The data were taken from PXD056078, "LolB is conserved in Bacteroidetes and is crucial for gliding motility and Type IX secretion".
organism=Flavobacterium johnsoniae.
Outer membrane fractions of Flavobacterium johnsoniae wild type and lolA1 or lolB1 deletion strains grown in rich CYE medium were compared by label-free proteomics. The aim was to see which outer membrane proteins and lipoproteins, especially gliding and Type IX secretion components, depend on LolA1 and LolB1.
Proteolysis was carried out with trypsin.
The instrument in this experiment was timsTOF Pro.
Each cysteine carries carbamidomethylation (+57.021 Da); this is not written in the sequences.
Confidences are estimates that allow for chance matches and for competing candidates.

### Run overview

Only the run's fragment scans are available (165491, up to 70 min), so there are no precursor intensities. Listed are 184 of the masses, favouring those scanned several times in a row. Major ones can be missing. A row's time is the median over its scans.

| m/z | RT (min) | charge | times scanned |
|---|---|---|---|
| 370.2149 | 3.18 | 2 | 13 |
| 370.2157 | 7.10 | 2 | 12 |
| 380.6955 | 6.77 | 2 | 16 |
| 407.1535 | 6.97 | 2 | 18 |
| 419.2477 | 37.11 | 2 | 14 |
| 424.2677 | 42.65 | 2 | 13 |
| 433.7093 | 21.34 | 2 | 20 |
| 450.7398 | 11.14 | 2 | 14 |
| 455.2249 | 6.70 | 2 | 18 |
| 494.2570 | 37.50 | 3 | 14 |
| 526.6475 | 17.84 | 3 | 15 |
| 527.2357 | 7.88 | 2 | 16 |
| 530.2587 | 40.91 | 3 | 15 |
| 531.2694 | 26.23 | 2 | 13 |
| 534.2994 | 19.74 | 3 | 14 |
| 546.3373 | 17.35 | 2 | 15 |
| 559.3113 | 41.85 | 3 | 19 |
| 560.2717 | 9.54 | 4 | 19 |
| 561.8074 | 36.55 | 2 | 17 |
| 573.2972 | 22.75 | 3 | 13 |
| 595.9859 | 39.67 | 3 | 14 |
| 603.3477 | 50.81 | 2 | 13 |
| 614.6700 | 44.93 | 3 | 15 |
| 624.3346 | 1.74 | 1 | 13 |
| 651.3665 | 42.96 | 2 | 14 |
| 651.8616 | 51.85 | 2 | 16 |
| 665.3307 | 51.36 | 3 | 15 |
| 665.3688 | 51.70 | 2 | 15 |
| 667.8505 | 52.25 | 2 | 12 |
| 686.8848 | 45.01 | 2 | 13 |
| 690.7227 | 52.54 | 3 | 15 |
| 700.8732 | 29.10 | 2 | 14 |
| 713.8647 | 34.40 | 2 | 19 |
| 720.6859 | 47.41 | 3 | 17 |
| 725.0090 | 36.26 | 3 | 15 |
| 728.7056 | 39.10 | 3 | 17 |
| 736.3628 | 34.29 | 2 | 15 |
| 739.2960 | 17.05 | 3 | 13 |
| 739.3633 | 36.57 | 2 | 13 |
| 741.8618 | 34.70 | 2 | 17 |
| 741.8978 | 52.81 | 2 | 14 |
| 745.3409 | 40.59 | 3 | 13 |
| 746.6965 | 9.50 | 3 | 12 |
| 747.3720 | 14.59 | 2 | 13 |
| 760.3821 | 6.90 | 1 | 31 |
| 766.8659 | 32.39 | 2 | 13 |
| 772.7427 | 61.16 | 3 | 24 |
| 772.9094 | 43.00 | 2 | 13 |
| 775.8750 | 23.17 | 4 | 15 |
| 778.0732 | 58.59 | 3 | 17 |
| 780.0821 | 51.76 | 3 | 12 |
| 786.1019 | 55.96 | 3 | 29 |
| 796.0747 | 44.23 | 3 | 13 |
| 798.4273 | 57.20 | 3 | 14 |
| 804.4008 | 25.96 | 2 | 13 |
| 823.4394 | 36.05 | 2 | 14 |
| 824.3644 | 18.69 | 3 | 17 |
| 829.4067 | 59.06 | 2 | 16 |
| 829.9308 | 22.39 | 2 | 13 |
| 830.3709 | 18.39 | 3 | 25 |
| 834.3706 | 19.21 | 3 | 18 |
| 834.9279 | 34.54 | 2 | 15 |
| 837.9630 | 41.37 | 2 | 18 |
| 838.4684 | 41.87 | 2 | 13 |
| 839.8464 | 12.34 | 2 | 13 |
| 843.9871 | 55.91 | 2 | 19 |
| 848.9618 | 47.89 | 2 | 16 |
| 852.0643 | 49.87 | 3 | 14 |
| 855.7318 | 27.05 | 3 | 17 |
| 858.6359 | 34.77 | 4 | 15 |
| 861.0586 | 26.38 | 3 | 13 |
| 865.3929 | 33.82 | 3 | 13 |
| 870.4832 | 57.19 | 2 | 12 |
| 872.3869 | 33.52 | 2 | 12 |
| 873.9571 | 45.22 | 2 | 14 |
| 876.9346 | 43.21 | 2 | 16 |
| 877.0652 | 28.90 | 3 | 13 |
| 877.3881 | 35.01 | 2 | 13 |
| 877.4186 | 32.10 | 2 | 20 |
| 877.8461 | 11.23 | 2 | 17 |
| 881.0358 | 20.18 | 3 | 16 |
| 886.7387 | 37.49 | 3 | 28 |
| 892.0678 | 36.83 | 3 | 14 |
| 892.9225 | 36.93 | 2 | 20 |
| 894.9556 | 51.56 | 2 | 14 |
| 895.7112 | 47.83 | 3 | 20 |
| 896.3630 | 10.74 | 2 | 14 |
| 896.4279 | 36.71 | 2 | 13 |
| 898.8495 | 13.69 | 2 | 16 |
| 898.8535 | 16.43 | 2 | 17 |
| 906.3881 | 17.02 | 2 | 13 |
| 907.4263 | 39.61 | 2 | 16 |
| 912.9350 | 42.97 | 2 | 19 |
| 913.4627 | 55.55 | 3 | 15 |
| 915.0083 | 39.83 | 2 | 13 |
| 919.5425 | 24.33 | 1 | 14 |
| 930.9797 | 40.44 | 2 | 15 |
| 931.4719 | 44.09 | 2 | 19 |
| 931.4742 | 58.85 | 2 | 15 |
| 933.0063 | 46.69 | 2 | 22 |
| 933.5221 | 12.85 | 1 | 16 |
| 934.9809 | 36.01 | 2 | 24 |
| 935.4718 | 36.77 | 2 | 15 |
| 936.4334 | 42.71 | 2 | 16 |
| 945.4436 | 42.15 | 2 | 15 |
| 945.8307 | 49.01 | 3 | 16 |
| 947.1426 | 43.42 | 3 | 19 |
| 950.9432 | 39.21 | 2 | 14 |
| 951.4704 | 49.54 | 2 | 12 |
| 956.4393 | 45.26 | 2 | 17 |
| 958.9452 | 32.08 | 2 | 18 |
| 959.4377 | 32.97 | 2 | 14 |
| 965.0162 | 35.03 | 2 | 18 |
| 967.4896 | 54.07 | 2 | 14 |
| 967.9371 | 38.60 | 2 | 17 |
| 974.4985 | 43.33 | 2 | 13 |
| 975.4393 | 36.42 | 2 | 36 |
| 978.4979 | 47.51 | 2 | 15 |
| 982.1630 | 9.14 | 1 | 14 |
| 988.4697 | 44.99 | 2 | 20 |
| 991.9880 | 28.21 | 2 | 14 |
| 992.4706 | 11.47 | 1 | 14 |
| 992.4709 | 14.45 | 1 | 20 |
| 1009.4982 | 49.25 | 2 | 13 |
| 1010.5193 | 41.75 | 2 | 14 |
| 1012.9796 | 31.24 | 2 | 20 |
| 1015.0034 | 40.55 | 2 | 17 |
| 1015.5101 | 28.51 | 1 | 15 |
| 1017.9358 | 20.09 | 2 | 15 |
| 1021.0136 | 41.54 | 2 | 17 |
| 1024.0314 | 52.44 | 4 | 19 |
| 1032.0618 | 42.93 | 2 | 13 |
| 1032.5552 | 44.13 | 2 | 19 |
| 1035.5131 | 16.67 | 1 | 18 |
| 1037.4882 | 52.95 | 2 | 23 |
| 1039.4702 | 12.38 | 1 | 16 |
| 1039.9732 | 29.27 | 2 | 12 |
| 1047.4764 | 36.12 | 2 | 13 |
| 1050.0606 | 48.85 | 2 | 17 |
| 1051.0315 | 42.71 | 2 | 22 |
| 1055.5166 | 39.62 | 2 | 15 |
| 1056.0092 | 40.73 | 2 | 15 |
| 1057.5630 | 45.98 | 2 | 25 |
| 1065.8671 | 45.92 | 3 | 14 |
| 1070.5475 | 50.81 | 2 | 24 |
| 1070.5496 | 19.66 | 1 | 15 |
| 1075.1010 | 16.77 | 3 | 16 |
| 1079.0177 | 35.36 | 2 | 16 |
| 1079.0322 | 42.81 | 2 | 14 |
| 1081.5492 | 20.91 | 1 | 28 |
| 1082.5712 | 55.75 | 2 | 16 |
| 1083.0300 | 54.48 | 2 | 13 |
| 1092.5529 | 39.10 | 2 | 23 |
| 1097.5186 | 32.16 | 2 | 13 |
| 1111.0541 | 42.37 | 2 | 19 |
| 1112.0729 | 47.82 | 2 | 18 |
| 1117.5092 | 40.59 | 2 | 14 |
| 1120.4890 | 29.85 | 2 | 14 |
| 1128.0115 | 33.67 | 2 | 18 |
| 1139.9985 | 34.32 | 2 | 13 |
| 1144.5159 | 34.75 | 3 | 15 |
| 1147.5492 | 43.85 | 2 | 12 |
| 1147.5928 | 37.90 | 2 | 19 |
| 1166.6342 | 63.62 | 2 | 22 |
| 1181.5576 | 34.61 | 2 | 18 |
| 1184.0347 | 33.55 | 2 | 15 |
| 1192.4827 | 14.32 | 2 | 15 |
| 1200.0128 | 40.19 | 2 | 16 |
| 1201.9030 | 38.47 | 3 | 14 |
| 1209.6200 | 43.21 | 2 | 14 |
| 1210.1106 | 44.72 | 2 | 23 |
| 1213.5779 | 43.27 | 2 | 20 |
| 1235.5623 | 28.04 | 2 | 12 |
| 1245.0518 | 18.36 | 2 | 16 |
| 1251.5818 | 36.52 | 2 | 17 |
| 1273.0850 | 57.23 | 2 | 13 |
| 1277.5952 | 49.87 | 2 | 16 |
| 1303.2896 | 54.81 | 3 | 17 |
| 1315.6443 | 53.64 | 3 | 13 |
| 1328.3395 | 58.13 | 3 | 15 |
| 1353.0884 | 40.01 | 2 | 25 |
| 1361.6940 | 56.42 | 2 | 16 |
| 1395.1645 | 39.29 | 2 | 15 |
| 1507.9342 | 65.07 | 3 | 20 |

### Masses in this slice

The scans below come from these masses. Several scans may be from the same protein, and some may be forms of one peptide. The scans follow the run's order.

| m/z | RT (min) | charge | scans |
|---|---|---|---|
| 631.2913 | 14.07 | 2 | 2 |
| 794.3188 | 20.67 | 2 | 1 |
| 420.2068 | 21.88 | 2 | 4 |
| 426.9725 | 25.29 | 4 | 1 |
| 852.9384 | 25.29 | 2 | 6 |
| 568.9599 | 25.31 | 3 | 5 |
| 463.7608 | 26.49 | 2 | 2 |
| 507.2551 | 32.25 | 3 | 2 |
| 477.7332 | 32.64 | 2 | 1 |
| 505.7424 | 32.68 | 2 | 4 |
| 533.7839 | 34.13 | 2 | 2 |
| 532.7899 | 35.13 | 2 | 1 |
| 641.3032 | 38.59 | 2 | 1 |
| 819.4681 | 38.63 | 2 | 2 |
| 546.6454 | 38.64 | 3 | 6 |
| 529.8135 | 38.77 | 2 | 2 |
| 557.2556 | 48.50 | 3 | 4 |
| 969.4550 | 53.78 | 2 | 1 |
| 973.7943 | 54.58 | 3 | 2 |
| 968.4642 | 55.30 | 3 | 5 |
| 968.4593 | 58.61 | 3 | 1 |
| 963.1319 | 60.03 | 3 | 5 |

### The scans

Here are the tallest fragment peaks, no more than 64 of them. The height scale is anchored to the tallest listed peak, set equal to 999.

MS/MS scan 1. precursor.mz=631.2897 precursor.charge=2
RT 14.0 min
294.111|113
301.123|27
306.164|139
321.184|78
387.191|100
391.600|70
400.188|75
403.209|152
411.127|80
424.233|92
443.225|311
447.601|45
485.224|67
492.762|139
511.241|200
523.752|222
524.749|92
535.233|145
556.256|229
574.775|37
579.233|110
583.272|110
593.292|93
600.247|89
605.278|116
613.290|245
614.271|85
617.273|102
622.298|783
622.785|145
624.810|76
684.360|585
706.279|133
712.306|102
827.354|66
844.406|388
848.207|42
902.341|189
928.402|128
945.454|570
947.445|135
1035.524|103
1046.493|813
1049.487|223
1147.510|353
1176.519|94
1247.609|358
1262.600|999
Possible sequences:
- NTTTCQLHMR (0.99)
Source protein: Succinate dehydrogenase / fumarate reductase iron-sulfur subunit (SAMN05444388_104259, A0A1M6UT79)
Ions assigned: y2 306.164; b4-H2O 400.188; y3 443.225; y8++ 523.752; b9-H2O++ 535.233; parent-H2O++ 622.298; parent-NH3++ 622.785; y5 684.360; b6 706.279; y6-NH3 827.354; y6 844.406; y7-NH3 928.402; y7 945.454; y8 1046.493

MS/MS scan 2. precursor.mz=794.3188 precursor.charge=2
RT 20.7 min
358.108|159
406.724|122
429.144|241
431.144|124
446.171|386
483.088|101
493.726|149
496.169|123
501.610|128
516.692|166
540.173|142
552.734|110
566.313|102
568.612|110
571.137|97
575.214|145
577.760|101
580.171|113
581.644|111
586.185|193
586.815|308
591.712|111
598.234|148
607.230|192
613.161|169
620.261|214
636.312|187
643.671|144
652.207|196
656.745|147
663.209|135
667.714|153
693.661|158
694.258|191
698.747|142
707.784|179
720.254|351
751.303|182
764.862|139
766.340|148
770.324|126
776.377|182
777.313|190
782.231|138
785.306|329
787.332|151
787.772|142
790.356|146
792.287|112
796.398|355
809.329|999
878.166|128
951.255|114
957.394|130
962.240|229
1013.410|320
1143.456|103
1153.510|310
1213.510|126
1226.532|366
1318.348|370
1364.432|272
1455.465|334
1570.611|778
Possible sequences:
- QMDAEGFGNCSDTR (0.90)
Source protein: Succinate dehydrogenase / fumarate reductase iron-sulfur subunit (SAMN05444388_104259, A0A1M6UT79)
Ions assigned: b3-NH3 358.108; b4-NH3 429.144; b4 446.171; b5 575.214; parent-H2O++ 785.306; y7-NH3 792.287; y7 809.329; y9 1013.410; y11 1213.510

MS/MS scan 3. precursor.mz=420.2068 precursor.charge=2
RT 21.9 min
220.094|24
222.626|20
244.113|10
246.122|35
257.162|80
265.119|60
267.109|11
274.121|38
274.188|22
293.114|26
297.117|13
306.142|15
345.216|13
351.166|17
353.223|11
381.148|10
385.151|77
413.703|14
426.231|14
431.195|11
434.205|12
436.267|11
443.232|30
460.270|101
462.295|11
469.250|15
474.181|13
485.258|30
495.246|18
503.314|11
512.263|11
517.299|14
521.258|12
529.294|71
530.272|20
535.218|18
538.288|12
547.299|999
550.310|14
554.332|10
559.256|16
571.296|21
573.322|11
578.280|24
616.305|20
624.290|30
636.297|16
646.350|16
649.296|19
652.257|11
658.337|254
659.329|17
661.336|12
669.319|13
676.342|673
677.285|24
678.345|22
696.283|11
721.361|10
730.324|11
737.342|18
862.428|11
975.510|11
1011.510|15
Possible sequences: no confident match

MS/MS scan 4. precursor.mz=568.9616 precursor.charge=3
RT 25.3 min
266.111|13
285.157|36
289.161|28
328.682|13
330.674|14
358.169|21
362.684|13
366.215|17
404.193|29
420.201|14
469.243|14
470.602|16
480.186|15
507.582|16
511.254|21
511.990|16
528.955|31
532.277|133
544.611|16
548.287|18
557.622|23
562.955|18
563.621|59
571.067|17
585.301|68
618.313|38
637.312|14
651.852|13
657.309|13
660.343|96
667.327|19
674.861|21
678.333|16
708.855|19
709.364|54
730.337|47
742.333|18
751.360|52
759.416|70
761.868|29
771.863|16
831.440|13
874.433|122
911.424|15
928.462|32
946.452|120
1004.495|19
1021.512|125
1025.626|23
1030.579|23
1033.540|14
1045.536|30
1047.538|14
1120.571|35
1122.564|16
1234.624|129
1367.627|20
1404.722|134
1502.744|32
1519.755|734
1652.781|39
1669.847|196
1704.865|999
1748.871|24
Possible sequences:
- GKDGINVFDVQKDNR (0.99)
Source protein: Porin (Fjoh_1779, A5FJ03)
Ions assigned: internal GIN 285.157; y2 289.161; y5++ 330.674; b4 358.169; y3 404.193; y8++ 511.254; y4 532.277; parent-H2O+++ 562.955; b6 585.301; y5 660.343; b13++ 708.855; y13-H2O++ 751.360; y6 759.416; b8 831.440; y7 874.433; b9-H2O 928.462; b9 946.452; y8-NH3 1004.495; y8 1021.512; b10 1045.536; y9 1120.571; y10 1234.624; y12 1404.722; y13-NH3 1502.744; y13 1519.755; parent 1704.865

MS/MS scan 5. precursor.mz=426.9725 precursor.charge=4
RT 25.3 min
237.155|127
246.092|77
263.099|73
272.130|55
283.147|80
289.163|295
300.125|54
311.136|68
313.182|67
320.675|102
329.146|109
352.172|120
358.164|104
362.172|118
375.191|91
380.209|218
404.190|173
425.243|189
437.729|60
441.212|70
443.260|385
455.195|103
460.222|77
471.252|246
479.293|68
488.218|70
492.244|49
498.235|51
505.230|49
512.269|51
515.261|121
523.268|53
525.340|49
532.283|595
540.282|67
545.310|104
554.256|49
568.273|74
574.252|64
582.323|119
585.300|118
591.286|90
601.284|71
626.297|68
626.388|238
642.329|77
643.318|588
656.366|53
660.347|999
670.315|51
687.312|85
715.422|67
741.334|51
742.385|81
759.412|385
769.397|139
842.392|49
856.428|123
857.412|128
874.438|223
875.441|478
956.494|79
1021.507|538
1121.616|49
The same neutral mass as scan 4, in a different charge state and at about the same time. The peaks in common include that scan's b6, y2, y3, y4, y5, y6, y7 and y8.
Possible sequences:
- GKDGINVFDVQKDNR (0.99)
Source protein: Porin (Fjoh_1779, A5FJ03)
Ions assigned: y2 289.163; internal VFD 362.172; y6++ 380.209; y3 404.190; y7++ 437.729; a5 443.260; b5 471.252; y4-NH3 515.261; b10++ 523.268; y4 532.283; b6-NH3 568.273; b6 585.300; y5-H2O 642.329; y5-NH3 643.318; y5 660.347; y6-NH3 742.385; y6 759.412; y7-H2O 856.428; y7-NH3 857.412; y7 874.438; y8 1021.507

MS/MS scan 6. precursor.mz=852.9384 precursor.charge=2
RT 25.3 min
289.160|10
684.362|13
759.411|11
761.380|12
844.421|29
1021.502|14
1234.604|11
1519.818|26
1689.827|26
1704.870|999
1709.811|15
The same neutral mass as scan 4, in a different charge state and at about the same time. The peaks in common include that scan's y2, y6, y8 and y10.
Possible sequences:
- GKDGINVFDVQKDNR (0.90)
Source protein: Porin (Fjoh_1779, A5FJ03)
Ions assigned: y2 289.160; b7 684.362; y6 759.411; parent-NH3++ 844.421; y8 1021.502; y10 1234.604

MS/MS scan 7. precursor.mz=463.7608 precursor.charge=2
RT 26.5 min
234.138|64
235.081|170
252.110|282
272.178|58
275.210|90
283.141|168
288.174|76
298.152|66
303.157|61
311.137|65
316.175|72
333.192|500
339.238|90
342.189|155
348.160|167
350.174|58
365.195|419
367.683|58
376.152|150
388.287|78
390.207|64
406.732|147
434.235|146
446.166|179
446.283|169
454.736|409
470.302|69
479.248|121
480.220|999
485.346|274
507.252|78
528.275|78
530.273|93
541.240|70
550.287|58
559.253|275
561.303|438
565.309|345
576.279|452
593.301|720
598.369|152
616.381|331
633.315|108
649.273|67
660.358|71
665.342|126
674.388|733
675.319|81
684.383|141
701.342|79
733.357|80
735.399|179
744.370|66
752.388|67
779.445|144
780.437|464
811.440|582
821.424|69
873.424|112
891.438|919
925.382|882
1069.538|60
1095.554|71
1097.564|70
Possible sequences:
- FYMPLKK (0.90)
Source protein: Uncharacterized membrane protein YhhN (SAMN05444388_10465, A0A1M5M6P9)
Ions assigned: y2 275.210; a2 283.141; b2 311.137; y3 388.287; y4 485.346; y5 616.381; y6 779.445
Probably co-isolated: NHLDLWK (2+), giving b2 252.110; y2 333.192; b4 480.220; y4 561.303; b5 593.301; y5 674.388; y6 811.440

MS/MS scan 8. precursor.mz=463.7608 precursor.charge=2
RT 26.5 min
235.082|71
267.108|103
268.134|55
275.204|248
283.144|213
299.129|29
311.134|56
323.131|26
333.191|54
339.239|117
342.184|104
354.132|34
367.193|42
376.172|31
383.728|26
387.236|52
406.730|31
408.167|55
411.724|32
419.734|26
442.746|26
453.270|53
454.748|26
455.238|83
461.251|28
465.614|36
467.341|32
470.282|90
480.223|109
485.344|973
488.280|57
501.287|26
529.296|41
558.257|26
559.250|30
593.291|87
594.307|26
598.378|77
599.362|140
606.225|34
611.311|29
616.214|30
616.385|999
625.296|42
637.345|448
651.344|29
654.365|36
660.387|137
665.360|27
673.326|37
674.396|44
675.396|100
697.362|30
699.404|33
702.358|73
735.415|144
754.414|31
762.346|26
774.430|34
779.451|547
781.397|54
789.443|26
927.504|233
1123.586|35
The same precursor as scan 7 and at about the same time. Recurring here: scan 7's b2, y2, y4, y5 and y6.
Possible sequences:
- FYMPLKK (0.98)
Source protein: Uncharacterized membrane protein YhhN (SAMN05444388_10465, A0A1M5M6P9)
Ions assigned: y2 275.204; a2 283.144; b2 311.134; internal PLK 339.239; internal MPL 342.184; parent-H2O++ 454.748; internal MPLK 470.282; y4 485.344; y5-NH3 599.362; y5 616.385; y6 779.451

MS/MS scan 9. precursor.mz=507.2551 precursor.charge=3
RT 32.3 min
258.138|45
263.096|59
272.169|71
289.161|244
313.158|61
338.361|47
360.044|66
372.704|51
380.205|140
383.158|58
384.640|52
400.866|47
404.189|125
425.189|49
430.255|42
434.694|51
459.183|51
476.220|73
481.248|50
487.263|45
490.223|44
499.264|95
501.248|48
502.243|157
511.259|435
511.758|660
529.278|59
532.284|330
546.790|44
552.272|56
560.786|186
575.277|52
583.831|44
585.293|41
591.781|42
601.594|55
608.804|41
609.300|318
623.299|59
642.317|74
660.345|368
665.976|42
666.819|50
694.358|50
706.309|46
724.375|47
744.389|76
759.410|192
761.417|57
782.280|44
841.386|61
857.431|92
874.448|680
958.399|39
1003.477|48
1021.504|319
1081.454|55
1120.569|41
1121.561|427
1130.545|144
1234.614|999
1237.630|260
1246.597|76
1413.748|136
Relative to scan 5, the neutral mass is about 185.12 Da lighter. The peaks in common include scan 5's y2, y3, y4, y5, y6, y6++, y7 and y8.
Possible sequences:
- DGINVFDVQKDNR (0.99)
Source protein: Porin (Fjoh_1779, A5FJ03)
Ions assigned: y2 289.161; y6++ 380.205; b4-NH3 383.158; y3 404.189; b5-H2O 481.248; parent-H2O+++ 501.248; y8-H2O++ 502.243; y8++ 511.259; y4 532.284; y9-NH3++ 552.272; y9++ 560.786; y10-H2O++ 608.804; y10-NH3++ 609.300; y5 660.345; y12-NH3++ 694.358; y6 759.410; y7 874.448; y8-H2O 1003.477; y8 1021.504; y9 1120.569; y10 1234.614

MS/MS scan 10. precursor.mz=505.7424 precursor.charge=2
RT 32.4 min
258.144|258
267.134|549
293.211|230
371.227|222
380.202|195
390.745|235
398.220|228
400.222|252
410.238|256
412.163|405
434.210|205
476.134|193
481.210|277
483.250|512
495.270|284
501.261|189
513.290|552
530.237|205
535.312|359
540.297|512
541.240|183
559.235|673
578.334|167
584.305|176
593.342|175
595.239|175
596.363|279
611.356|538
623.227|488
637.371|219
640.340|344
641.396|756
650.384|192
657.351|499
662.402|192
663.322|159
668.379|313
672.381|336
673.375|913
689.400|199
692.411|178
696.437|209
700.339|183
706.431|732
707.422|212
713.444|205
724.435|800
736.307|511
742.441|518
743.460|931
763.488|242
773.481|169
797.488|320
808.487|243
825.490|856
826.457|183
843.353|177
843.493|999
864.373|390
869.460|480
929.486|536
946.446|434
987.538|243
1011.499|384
Possible sequences: not identified

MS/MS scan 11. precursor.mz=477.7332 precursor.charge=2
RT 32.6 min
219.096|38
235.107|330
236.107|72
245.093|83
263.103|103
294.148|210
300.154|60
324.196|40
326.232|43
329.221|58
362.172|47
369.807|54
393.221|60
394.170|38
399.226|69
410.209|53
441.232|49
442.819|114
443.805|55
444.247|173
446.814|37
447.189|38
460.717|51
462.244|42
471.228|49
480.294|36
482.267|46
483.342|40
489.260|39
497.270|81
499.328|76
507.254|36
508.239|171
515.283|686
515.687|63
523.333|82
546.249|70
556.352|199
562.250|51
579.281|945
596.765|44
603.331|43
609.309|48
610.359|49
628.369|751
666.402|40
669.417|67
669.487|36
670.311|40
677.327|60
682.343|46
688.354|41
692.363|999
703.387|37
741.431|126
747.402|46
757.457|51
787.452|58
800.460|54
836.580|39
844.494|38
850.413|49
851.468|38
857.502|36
Possible sequences:
- DFLADVM[Oxidation]K (0.99)
Source protein: Porin (Fjoh_1779, A5FJ03)
Ions assigned: a2 235.107; b2-H2O 245.093; b2 263.103; y2 294.148; internal LAD 300.154; y3-CH4SO 329.221; y3 393.221; internal LADV 399.226; y4-CH4SO 444.247; y4 508.239; y5-CH4SO 515.283; b5 562.250; y5 579.281; y6-CH4SO 628.369; y6 692.363

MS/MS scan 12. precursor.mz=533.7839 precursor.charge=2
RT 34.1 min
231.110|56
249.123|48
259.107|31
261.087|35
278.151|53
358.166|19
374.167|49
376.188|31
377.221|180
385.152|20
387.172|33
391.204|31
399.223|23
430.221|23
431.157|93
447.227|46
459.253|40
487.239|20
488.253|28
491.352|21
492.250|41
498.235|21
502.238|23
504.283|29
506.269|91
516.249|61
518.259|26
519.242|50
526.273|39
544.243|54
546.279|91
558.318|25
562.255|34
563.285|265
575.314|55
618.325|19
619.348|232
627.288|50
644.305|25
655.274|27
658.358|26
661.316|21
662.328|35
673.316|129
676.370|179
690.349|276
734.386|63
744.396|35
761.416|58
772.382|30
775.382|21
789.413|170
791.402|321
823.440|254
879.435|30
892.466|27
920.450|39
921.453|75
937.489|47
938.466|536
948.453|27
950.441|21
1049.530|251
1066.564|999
Possible sequences:
- KDFLADVMK (0.99)
Source protein: Porin (Fjoh_1779, A5FJ03)
Ions assigned: y2 278.151; b3-NH3 374.167; internal DFL 376.188; y3 377.221; b3 391.204; internal LADV 399.223; internal DFLA 447.227; y4 492.250; b4 504.283; y5 563.285; b5 575.314; y6-H2O 658.358; b6-NH3 673.316; y6 676.370; b6 690.349; a7 761.416; b7-NH3 772.382; b7 789.413; y7 823.440; a8 892.466; b8 920.450; y8-NH3 921.453; y8 938.466; parent 1066.564

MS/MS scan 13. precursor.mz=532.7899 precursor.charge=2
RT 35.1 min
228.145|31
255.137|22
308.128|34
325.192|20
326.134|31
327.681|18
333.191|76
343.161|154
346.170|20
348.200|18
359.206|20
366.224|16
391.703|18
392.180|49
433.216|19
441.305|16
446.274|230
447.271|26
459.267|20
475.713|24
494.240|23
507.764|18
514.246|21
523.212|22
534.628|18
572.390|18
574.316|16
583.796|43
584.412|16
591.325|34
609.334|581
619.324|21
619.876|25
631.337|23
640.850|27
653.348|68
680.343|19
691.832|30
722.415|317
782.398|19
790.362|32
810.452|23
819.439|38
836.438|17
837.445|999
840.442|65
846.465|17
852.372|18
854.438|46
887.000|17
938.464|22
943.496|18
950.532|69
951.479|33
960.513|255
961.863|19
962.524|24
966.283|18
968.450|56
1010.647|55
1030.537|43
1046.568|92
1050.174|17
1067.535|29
Possible sequences:
- NLDIYLASR (0.99)
Source protein: Porin (Fjoh_1779, A5FJ03)
Ions assigned: b3-NH3 326.134; y3 333.191; b3 343.161; internal DIY 392.180; y4 446.274; y5-H2O 591.325; y5 609.334; y6 722.415; y7-H2O 819.439; y7 837.445; y8 950.532

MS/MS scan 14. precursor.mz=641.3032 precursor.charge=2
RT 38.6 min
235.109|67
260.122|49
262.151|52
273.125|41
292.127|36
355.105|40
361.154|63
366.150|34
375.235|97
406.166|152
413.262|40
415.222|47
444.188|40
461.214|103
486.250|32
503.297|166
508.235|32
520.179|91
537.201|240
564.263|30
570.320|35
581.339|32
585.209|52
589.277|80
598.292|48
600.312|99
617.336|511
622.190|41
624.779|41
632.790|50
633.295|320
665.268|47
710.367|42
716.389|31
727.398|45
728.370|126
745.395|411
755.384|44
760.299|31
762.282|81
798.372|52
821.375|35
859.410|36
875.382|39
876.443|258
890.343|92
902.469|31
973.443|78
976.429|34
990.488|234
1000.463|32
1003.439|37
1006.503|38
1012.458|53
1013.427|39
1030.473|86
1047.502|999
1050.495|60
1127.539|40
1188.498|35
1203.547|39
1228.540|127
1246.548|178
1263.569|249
Possible sequences:
- SFGNMQNQISR (0.99)
Source protein: Porin (Fjoh_1779, A5FJ03)
Ions assigned: b2 235.109; y2 262.151; b3 292.127; y3 375.235; b4 406.166; y4 503.297; b5-NH3 520.179; y10-NH3++ 589.277; y5-NH3 600.312; y5 617.336; parent-NH3++ 632.790; b6 665.268; y6-H2O 727.398; y6-NH3 728.370; y6 745.395; b7-NH3 762.282; y7-NH3 859.410; y7 876.443; b8-NH3 890.343; y8-NH3 973.443; y8 990.488; b9-NH3 1003.439; y9-NH3 1030.473; y9 1047.502

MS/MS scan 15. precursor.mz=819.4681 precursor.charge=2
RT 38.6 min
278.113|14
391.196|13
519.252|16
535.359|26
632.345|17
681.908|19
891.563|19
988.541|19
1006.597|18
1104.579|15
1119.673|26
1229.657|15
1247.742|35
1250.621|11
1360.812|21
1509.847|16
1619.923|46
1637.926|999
Possible sequences:
- GGYLQIDKLDFIKK (0.99)
Source protein: Porin (Fjoh_1779, A5FJ03)
Ions assigned: b3 278.113; b4 391.196; b5 519.252; y4 535.359; b6 632.345; y7 891.563; b9 988.541; y8 1006.597; y9 1119.673; y10 1247.742; b11 1250.621; y11 1360.812; parent 1637.926

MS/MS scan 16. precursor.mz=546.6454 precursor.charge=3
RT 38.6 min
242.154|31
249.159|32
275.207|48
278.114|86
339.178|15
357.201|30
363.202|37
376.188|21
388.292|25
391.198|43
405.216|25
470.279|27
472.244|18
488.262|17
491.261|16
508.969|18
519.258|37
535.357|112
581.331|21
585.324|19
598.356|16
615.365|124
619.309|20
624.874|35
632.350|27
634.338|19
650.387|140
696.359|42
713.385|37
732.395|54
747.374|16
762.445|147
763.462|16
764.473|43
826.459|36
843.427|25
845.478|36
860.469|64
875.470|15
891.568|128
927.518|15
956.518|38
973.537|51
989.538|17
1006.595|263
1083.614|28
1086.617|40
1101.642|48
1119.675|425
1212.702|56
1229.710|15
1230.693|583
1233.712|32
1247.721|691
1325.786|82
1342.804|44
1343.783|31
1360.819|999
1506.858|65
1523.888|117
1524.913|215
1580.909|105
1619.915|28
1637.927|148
Same neutral mass as scan 15, at another charge and at about the same time. Recurring here: scan 15's b5, b6, y4, y7, y8, y9, y10 and y11.
Possible sequences:
- GGYLQIDKLDFIKK (0.99)
Source protein: Porin (Fjoh_1779, A5FJ03)
Ions assigned: y2 275.207; b3 278.114; a4 363.202; internal LDF 376.188; y3 388.292; b4 391.198; internal YLQ 405.216; internal DKLD 472.244; a5 491.261; b5 519.258; y4 535.357; y10-H2O++ 615.365; b6 632.350; y5 650.387; b7 747.374; y12++ 762.445; y6 763.462; b8 875.470; y7 891.568; y8 1006.595; y9 1119.675; y10-H2O 1229.710; y10 1247.721; y11-H2O 1342.804; y11-NH3 1343.783; y11 1360.819; y12-NH3 1506.858; y12 1523.888; y13 1580.909; parent 1637.927

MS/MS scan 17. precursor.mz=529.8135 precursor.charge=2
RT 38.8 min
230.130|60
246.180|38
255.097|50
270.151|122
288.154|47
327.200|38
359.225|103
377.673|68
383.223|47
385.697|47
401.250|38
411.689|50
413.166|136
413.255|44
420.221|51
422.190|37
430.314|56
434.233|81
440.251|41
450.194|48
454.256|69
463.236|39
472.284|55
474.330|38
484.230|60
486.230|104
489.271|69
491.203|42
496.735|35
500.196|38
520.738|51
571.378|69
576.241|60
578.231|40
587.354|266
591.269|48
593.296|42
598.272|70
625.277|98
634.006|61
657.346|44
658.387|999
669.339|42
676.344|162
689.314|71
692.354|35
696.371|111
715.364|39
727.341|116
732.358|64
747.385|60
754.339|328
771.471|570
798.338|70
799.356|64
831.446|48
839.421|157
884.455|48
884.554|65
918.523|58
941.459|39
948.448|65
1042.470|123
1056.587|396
Possible sequences:
- SSLLAVEALR (0.90)
Source protein: Orotate phosphoribosyltransferase (pyrE, A5FGN8)
Ions assigned: b3 288.154; b4-H2O 383.223; y5 587.354; y6 658.387; y7 771.471; y8 884.554

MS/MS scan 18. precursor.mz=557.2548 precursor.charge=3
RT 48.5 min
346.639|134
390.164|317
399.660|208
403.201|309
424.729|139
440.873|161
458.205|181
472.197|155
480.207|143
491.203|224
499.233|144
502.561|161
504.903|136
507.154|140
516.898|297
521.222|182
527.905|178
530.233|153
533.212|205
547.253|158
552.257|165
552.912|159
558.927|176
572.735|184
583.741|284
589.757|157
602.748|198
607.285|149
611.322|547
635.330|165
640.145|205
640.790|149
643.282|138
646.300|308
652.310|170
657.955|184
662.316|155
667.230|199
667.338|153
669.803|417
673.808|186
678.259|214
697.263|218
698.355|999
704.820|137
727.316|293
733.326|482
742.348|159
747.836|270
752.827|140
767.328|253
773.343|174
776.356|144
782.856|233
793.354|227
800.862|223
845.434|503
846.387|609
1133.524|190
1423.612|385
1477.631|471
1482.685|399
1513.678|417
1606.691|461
Possible sequences: unknown

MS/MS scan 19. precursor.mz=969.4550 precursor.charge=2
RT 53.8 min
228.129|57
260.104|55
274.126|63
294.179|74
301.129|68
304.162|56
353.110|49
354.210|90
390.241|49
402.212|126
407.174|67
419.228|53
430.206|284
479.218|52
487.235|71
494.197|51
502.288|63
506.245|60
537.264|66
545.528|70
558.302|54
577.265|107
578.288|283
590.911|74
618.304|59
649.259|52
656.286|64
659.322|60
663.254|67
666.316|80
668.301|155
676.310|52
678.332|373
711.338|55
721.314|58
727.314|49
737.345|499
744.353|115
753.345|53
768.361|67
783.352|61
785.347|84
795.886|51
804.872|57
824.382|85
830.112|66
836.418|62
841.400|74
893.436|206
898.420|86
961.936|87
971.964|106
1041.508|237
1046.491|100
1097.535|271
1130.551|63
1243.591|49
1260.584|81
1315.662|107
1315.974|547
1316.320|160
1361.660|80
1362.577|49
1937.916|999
Possible sequences:
- GMAAVFTYGFGVAEENFK (0.99)
Source protein: Orotate phosphoribosyltransferase (pyrE, A5FGN8)
Ions assigned: b3 260.104; y2 294.179; internal AVFT 419.228; b5 430.206; y4 537.264; y5 666.316; b7 678.332; y6 737.345; y14-NH3++ 795.886; y7 836.418; b8 841.400; y8 893.436; b9 898.420; y10 1097.535; y11 1260.584; y12 1361.660; parent 1937.916

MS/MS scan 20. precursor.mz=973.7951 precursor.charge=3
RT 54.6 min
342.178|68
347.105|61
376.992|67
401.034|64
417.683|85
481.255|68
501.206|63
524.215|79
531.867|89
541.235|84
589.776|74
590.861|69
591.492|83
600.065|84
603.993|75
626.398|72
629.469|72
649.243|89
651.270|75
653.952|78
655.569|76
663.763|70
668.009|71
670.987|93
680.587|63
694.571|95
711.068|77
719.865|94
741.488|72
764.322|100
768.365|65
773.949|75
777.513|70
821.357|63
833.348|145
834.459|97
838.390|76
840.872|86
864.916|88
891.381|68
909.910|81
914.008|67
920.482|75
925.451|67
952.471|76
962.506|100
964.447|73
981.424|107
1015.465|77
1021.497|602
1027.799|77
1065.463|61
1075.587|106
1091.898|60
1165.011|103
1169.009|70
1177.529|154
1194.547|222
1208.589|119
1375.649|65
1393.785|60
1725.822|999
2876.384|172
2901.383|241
Possible sequences:
- LM[Oxidation]NTENNFTLPGADM[Oxidation]YLGAQLFDGVR (0.60)
Source protein: Porin (Fjoh_1779, A5FJ03), if the peptide is right
Ions assigned: b7 833.348; y7 834.459; y9 962.506; y10 1075.587; b10-NH3 1177.529; b10 1194.547; y16 1725.822

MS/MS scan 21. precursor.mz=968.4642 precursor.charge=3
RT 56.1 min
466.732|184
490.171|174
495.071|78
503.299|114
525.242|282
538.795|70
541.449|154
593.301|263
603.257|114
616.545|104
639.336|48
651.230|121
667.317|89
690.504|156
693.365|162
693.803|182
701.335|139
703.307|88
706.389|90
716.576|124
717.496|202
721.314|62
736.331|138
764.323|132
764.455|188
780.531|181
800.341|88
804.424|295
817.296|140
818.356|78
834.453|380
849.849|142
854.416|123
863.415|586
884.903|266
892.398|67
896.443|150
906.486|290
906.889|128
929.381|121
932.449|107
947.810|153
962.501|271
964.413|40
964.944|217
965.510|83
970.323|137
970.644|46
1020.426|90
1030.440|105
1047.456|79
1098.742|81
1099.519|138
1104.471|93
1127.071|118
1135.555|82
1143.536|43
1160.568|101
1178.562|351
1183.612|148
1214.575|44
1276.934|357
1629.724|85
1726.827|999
Possible sequences:
- LMNTENNFTLPGADM[Oxidation]YLGAQLFDGVR (0.90)
Source protein: Porin (Fjoh_1779, A5FJ03)
Ions assigned: y5 593.301; b6 703.307; y6 706.389; y7 834.453; y16-H2O++ 854.416; y16++ 863.415; y9 962.501; b8 964.413; b9-H2O 1047.456; b10 1178.562

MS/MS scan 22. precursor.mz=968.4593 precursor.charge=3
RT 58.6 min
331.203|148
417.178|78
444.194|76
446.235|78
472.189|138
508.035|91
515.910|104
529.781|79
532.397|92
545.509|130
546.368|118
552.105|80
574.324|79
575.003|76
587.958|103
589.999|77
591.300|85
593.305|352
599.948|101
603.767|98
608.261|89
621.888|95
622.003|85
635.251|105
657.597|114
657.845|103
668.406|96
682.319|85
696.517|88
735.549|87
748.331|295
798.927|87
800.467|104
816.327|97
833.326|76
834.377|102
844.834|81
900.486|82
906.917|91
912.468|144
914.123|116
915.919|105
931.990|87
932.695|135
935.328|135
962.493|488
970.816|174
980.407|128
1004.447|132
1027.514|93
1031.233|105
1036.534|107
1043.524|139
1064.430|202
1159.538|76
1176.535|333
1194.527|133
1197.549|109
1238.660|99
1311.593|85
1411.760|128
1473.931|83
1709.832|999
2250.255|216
Possible sequences:
- LM[Oxidation]NTENNFTLPGADMYLGAQLFDGVR (0.90)
Source protein: Porin (Fjoh_1779, A5FJ03)
Ions assigned: y3 331.203; y4 446.235; y10-NH3++ 529.781; y5 593.305; internal PGADMY 635.251; b7-NH3 816.327; y9 962.493; b8 980.407; y19-NH3++ 1027.514; b9-NH3 1064.430; b10-H2O 1176.535; b10 1194.527; y11 1238.660; y16 1709.832

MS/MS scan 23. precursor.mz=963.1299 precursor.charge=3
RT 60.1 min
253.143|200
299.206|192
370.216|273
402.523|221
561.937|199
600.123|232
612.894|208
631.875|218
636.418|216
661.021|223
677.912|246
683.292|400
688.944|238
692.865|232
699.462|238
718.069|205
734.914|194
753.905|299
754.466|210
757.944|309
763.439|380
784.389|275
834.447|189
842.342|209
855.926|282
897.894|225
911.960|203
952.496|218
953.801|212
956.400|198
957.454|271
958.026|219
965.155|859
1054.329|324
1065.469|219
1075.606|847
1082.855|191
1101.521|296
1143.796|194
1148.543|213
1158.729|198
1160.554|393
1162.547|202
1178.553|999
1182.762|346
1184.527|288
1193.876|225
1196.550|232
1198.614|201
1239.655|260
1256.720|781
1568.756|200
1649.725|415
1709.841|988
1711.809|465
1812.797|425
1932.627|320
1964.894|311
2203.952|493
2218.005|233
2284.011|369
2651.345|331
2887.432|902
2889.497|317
Possible sequences:
- LMNTENNFTLPGADMYLGAQLFDGVR (0.60)
Source protein: Porin (Fjoh_1779, A5FJ03), if the peptide is right
Ions assigned: y7 834.447; y17++ 911.960; parent-NH3+++ 957.454; b9 1065.469; y10 1075.606; b10-H2O 1160.554; b10 1178.553; b15 1649.725; y16 1709.841; b16 1812.797; b18-H2O 1964.894

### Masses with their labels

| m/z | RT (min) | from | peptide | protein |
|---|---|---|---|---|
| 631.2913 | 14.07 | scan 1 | NTTTCQLHMR | Succinate dehydrogenase / fumarate reductase iron-sulfur subunit (A0A1M6UT79) |
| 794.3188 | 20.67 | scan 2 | QMDAEGFGNCSDTR | Succinate dehydrogenase / fumarate reductase iron-sulfur subunit (A0A1M6UT79) |
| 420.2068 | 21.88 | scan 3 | unlabelled | - |
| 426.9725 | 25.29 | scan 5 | GKDGINVFDVQKDNR | Porin (A5FJ03) |
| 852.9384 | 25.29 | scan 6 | GKDGINVFDVQKDNR | Porin (A5FJ03) |
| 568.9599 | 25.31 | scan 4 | GKDGINVFDVQKDNR | Porin (A5FJ03) |
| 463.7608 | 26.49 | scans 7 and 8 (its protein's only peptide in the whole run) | FYMPLKK | Uncharacterized membrane protein YhhN (A0A1M5M6P9) (rests on one peptide) |
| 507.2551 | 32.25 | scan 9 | DGINVFDVQKDNR | Porin (A5FJ03) |
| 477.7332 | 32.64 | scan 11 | DFLADVM[Oxidation]K | Porin (A5FJ03) |
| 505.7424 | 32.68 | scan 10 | unlabelled | - |
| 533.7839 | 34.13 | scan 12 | KDFLADVMK | Porin (A5FJ03) |
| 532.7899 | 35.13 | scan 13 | NLDIYLASR | Porin (A5FJ03) |
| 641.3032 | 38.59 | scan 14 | SFGNMQNQISR | Porin (A5FJ03) |
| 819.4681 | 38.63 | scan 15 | GGYLQIDKLDFIKK | Porin (A5FJ03) |
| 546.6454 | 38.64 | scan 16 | GGYLQIDKLDFIKK | Porin (A5FJ03) |
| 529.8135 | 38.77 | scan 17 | SSLLAVEALR | pyrE |
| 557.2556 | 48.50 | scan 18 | unlabelled | - |
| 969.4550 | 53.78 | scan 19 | GMAAVFTYGFGVAEENFK | pyrE |
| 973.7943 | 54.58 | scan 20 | LM[Oxidation]NTENNFTLPGADM[Oxidation]YLGAQLFDGVR (uncertain) | Porin (A5FJ03), if the peptide is right |
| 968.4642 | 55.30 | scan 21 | LMNTENNFTLPGADM[Oxidation]YLGAQLFDGVR | Porin (A5FJ03) |
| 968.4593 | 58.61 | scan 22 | LM[Oxidation]NTENNFTLPGADMYLGAQLFDGVR | Porin (A5FJ03) |
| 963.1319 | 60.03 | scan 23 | LMNTENNFTLPGADMYLGAQLFDGVR (uncertain) | Porin (A5FJ03), if the peptide is right |

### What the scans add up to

- Scans 1 and 2: 2 peptides of Succinate dehydrogenase / fumarate reductase iron-sulfur subunit (SAMN05444388_104259, A0A1M6UT79). These scans cover residues 80-89 and 205-218 of its 248 residues.
- Scans 4, 5, 6, 9, 11, 12, 13, 14, 15, 16, 21 and 22: 8 peptides of Porin (Fjoh_1779, A5FJ03). These scans cover residues 22-47, 97-122, 124-132 and 141-162 of its 483 residues. Scans 20 and 23 may belong here too.
- Scans 17 and 19: 2 peptides of Orotate phosphoribosyltransferase (pyrE, A5FGN8). These scans cover residues 134-143 and 151-168 of its 214 residues.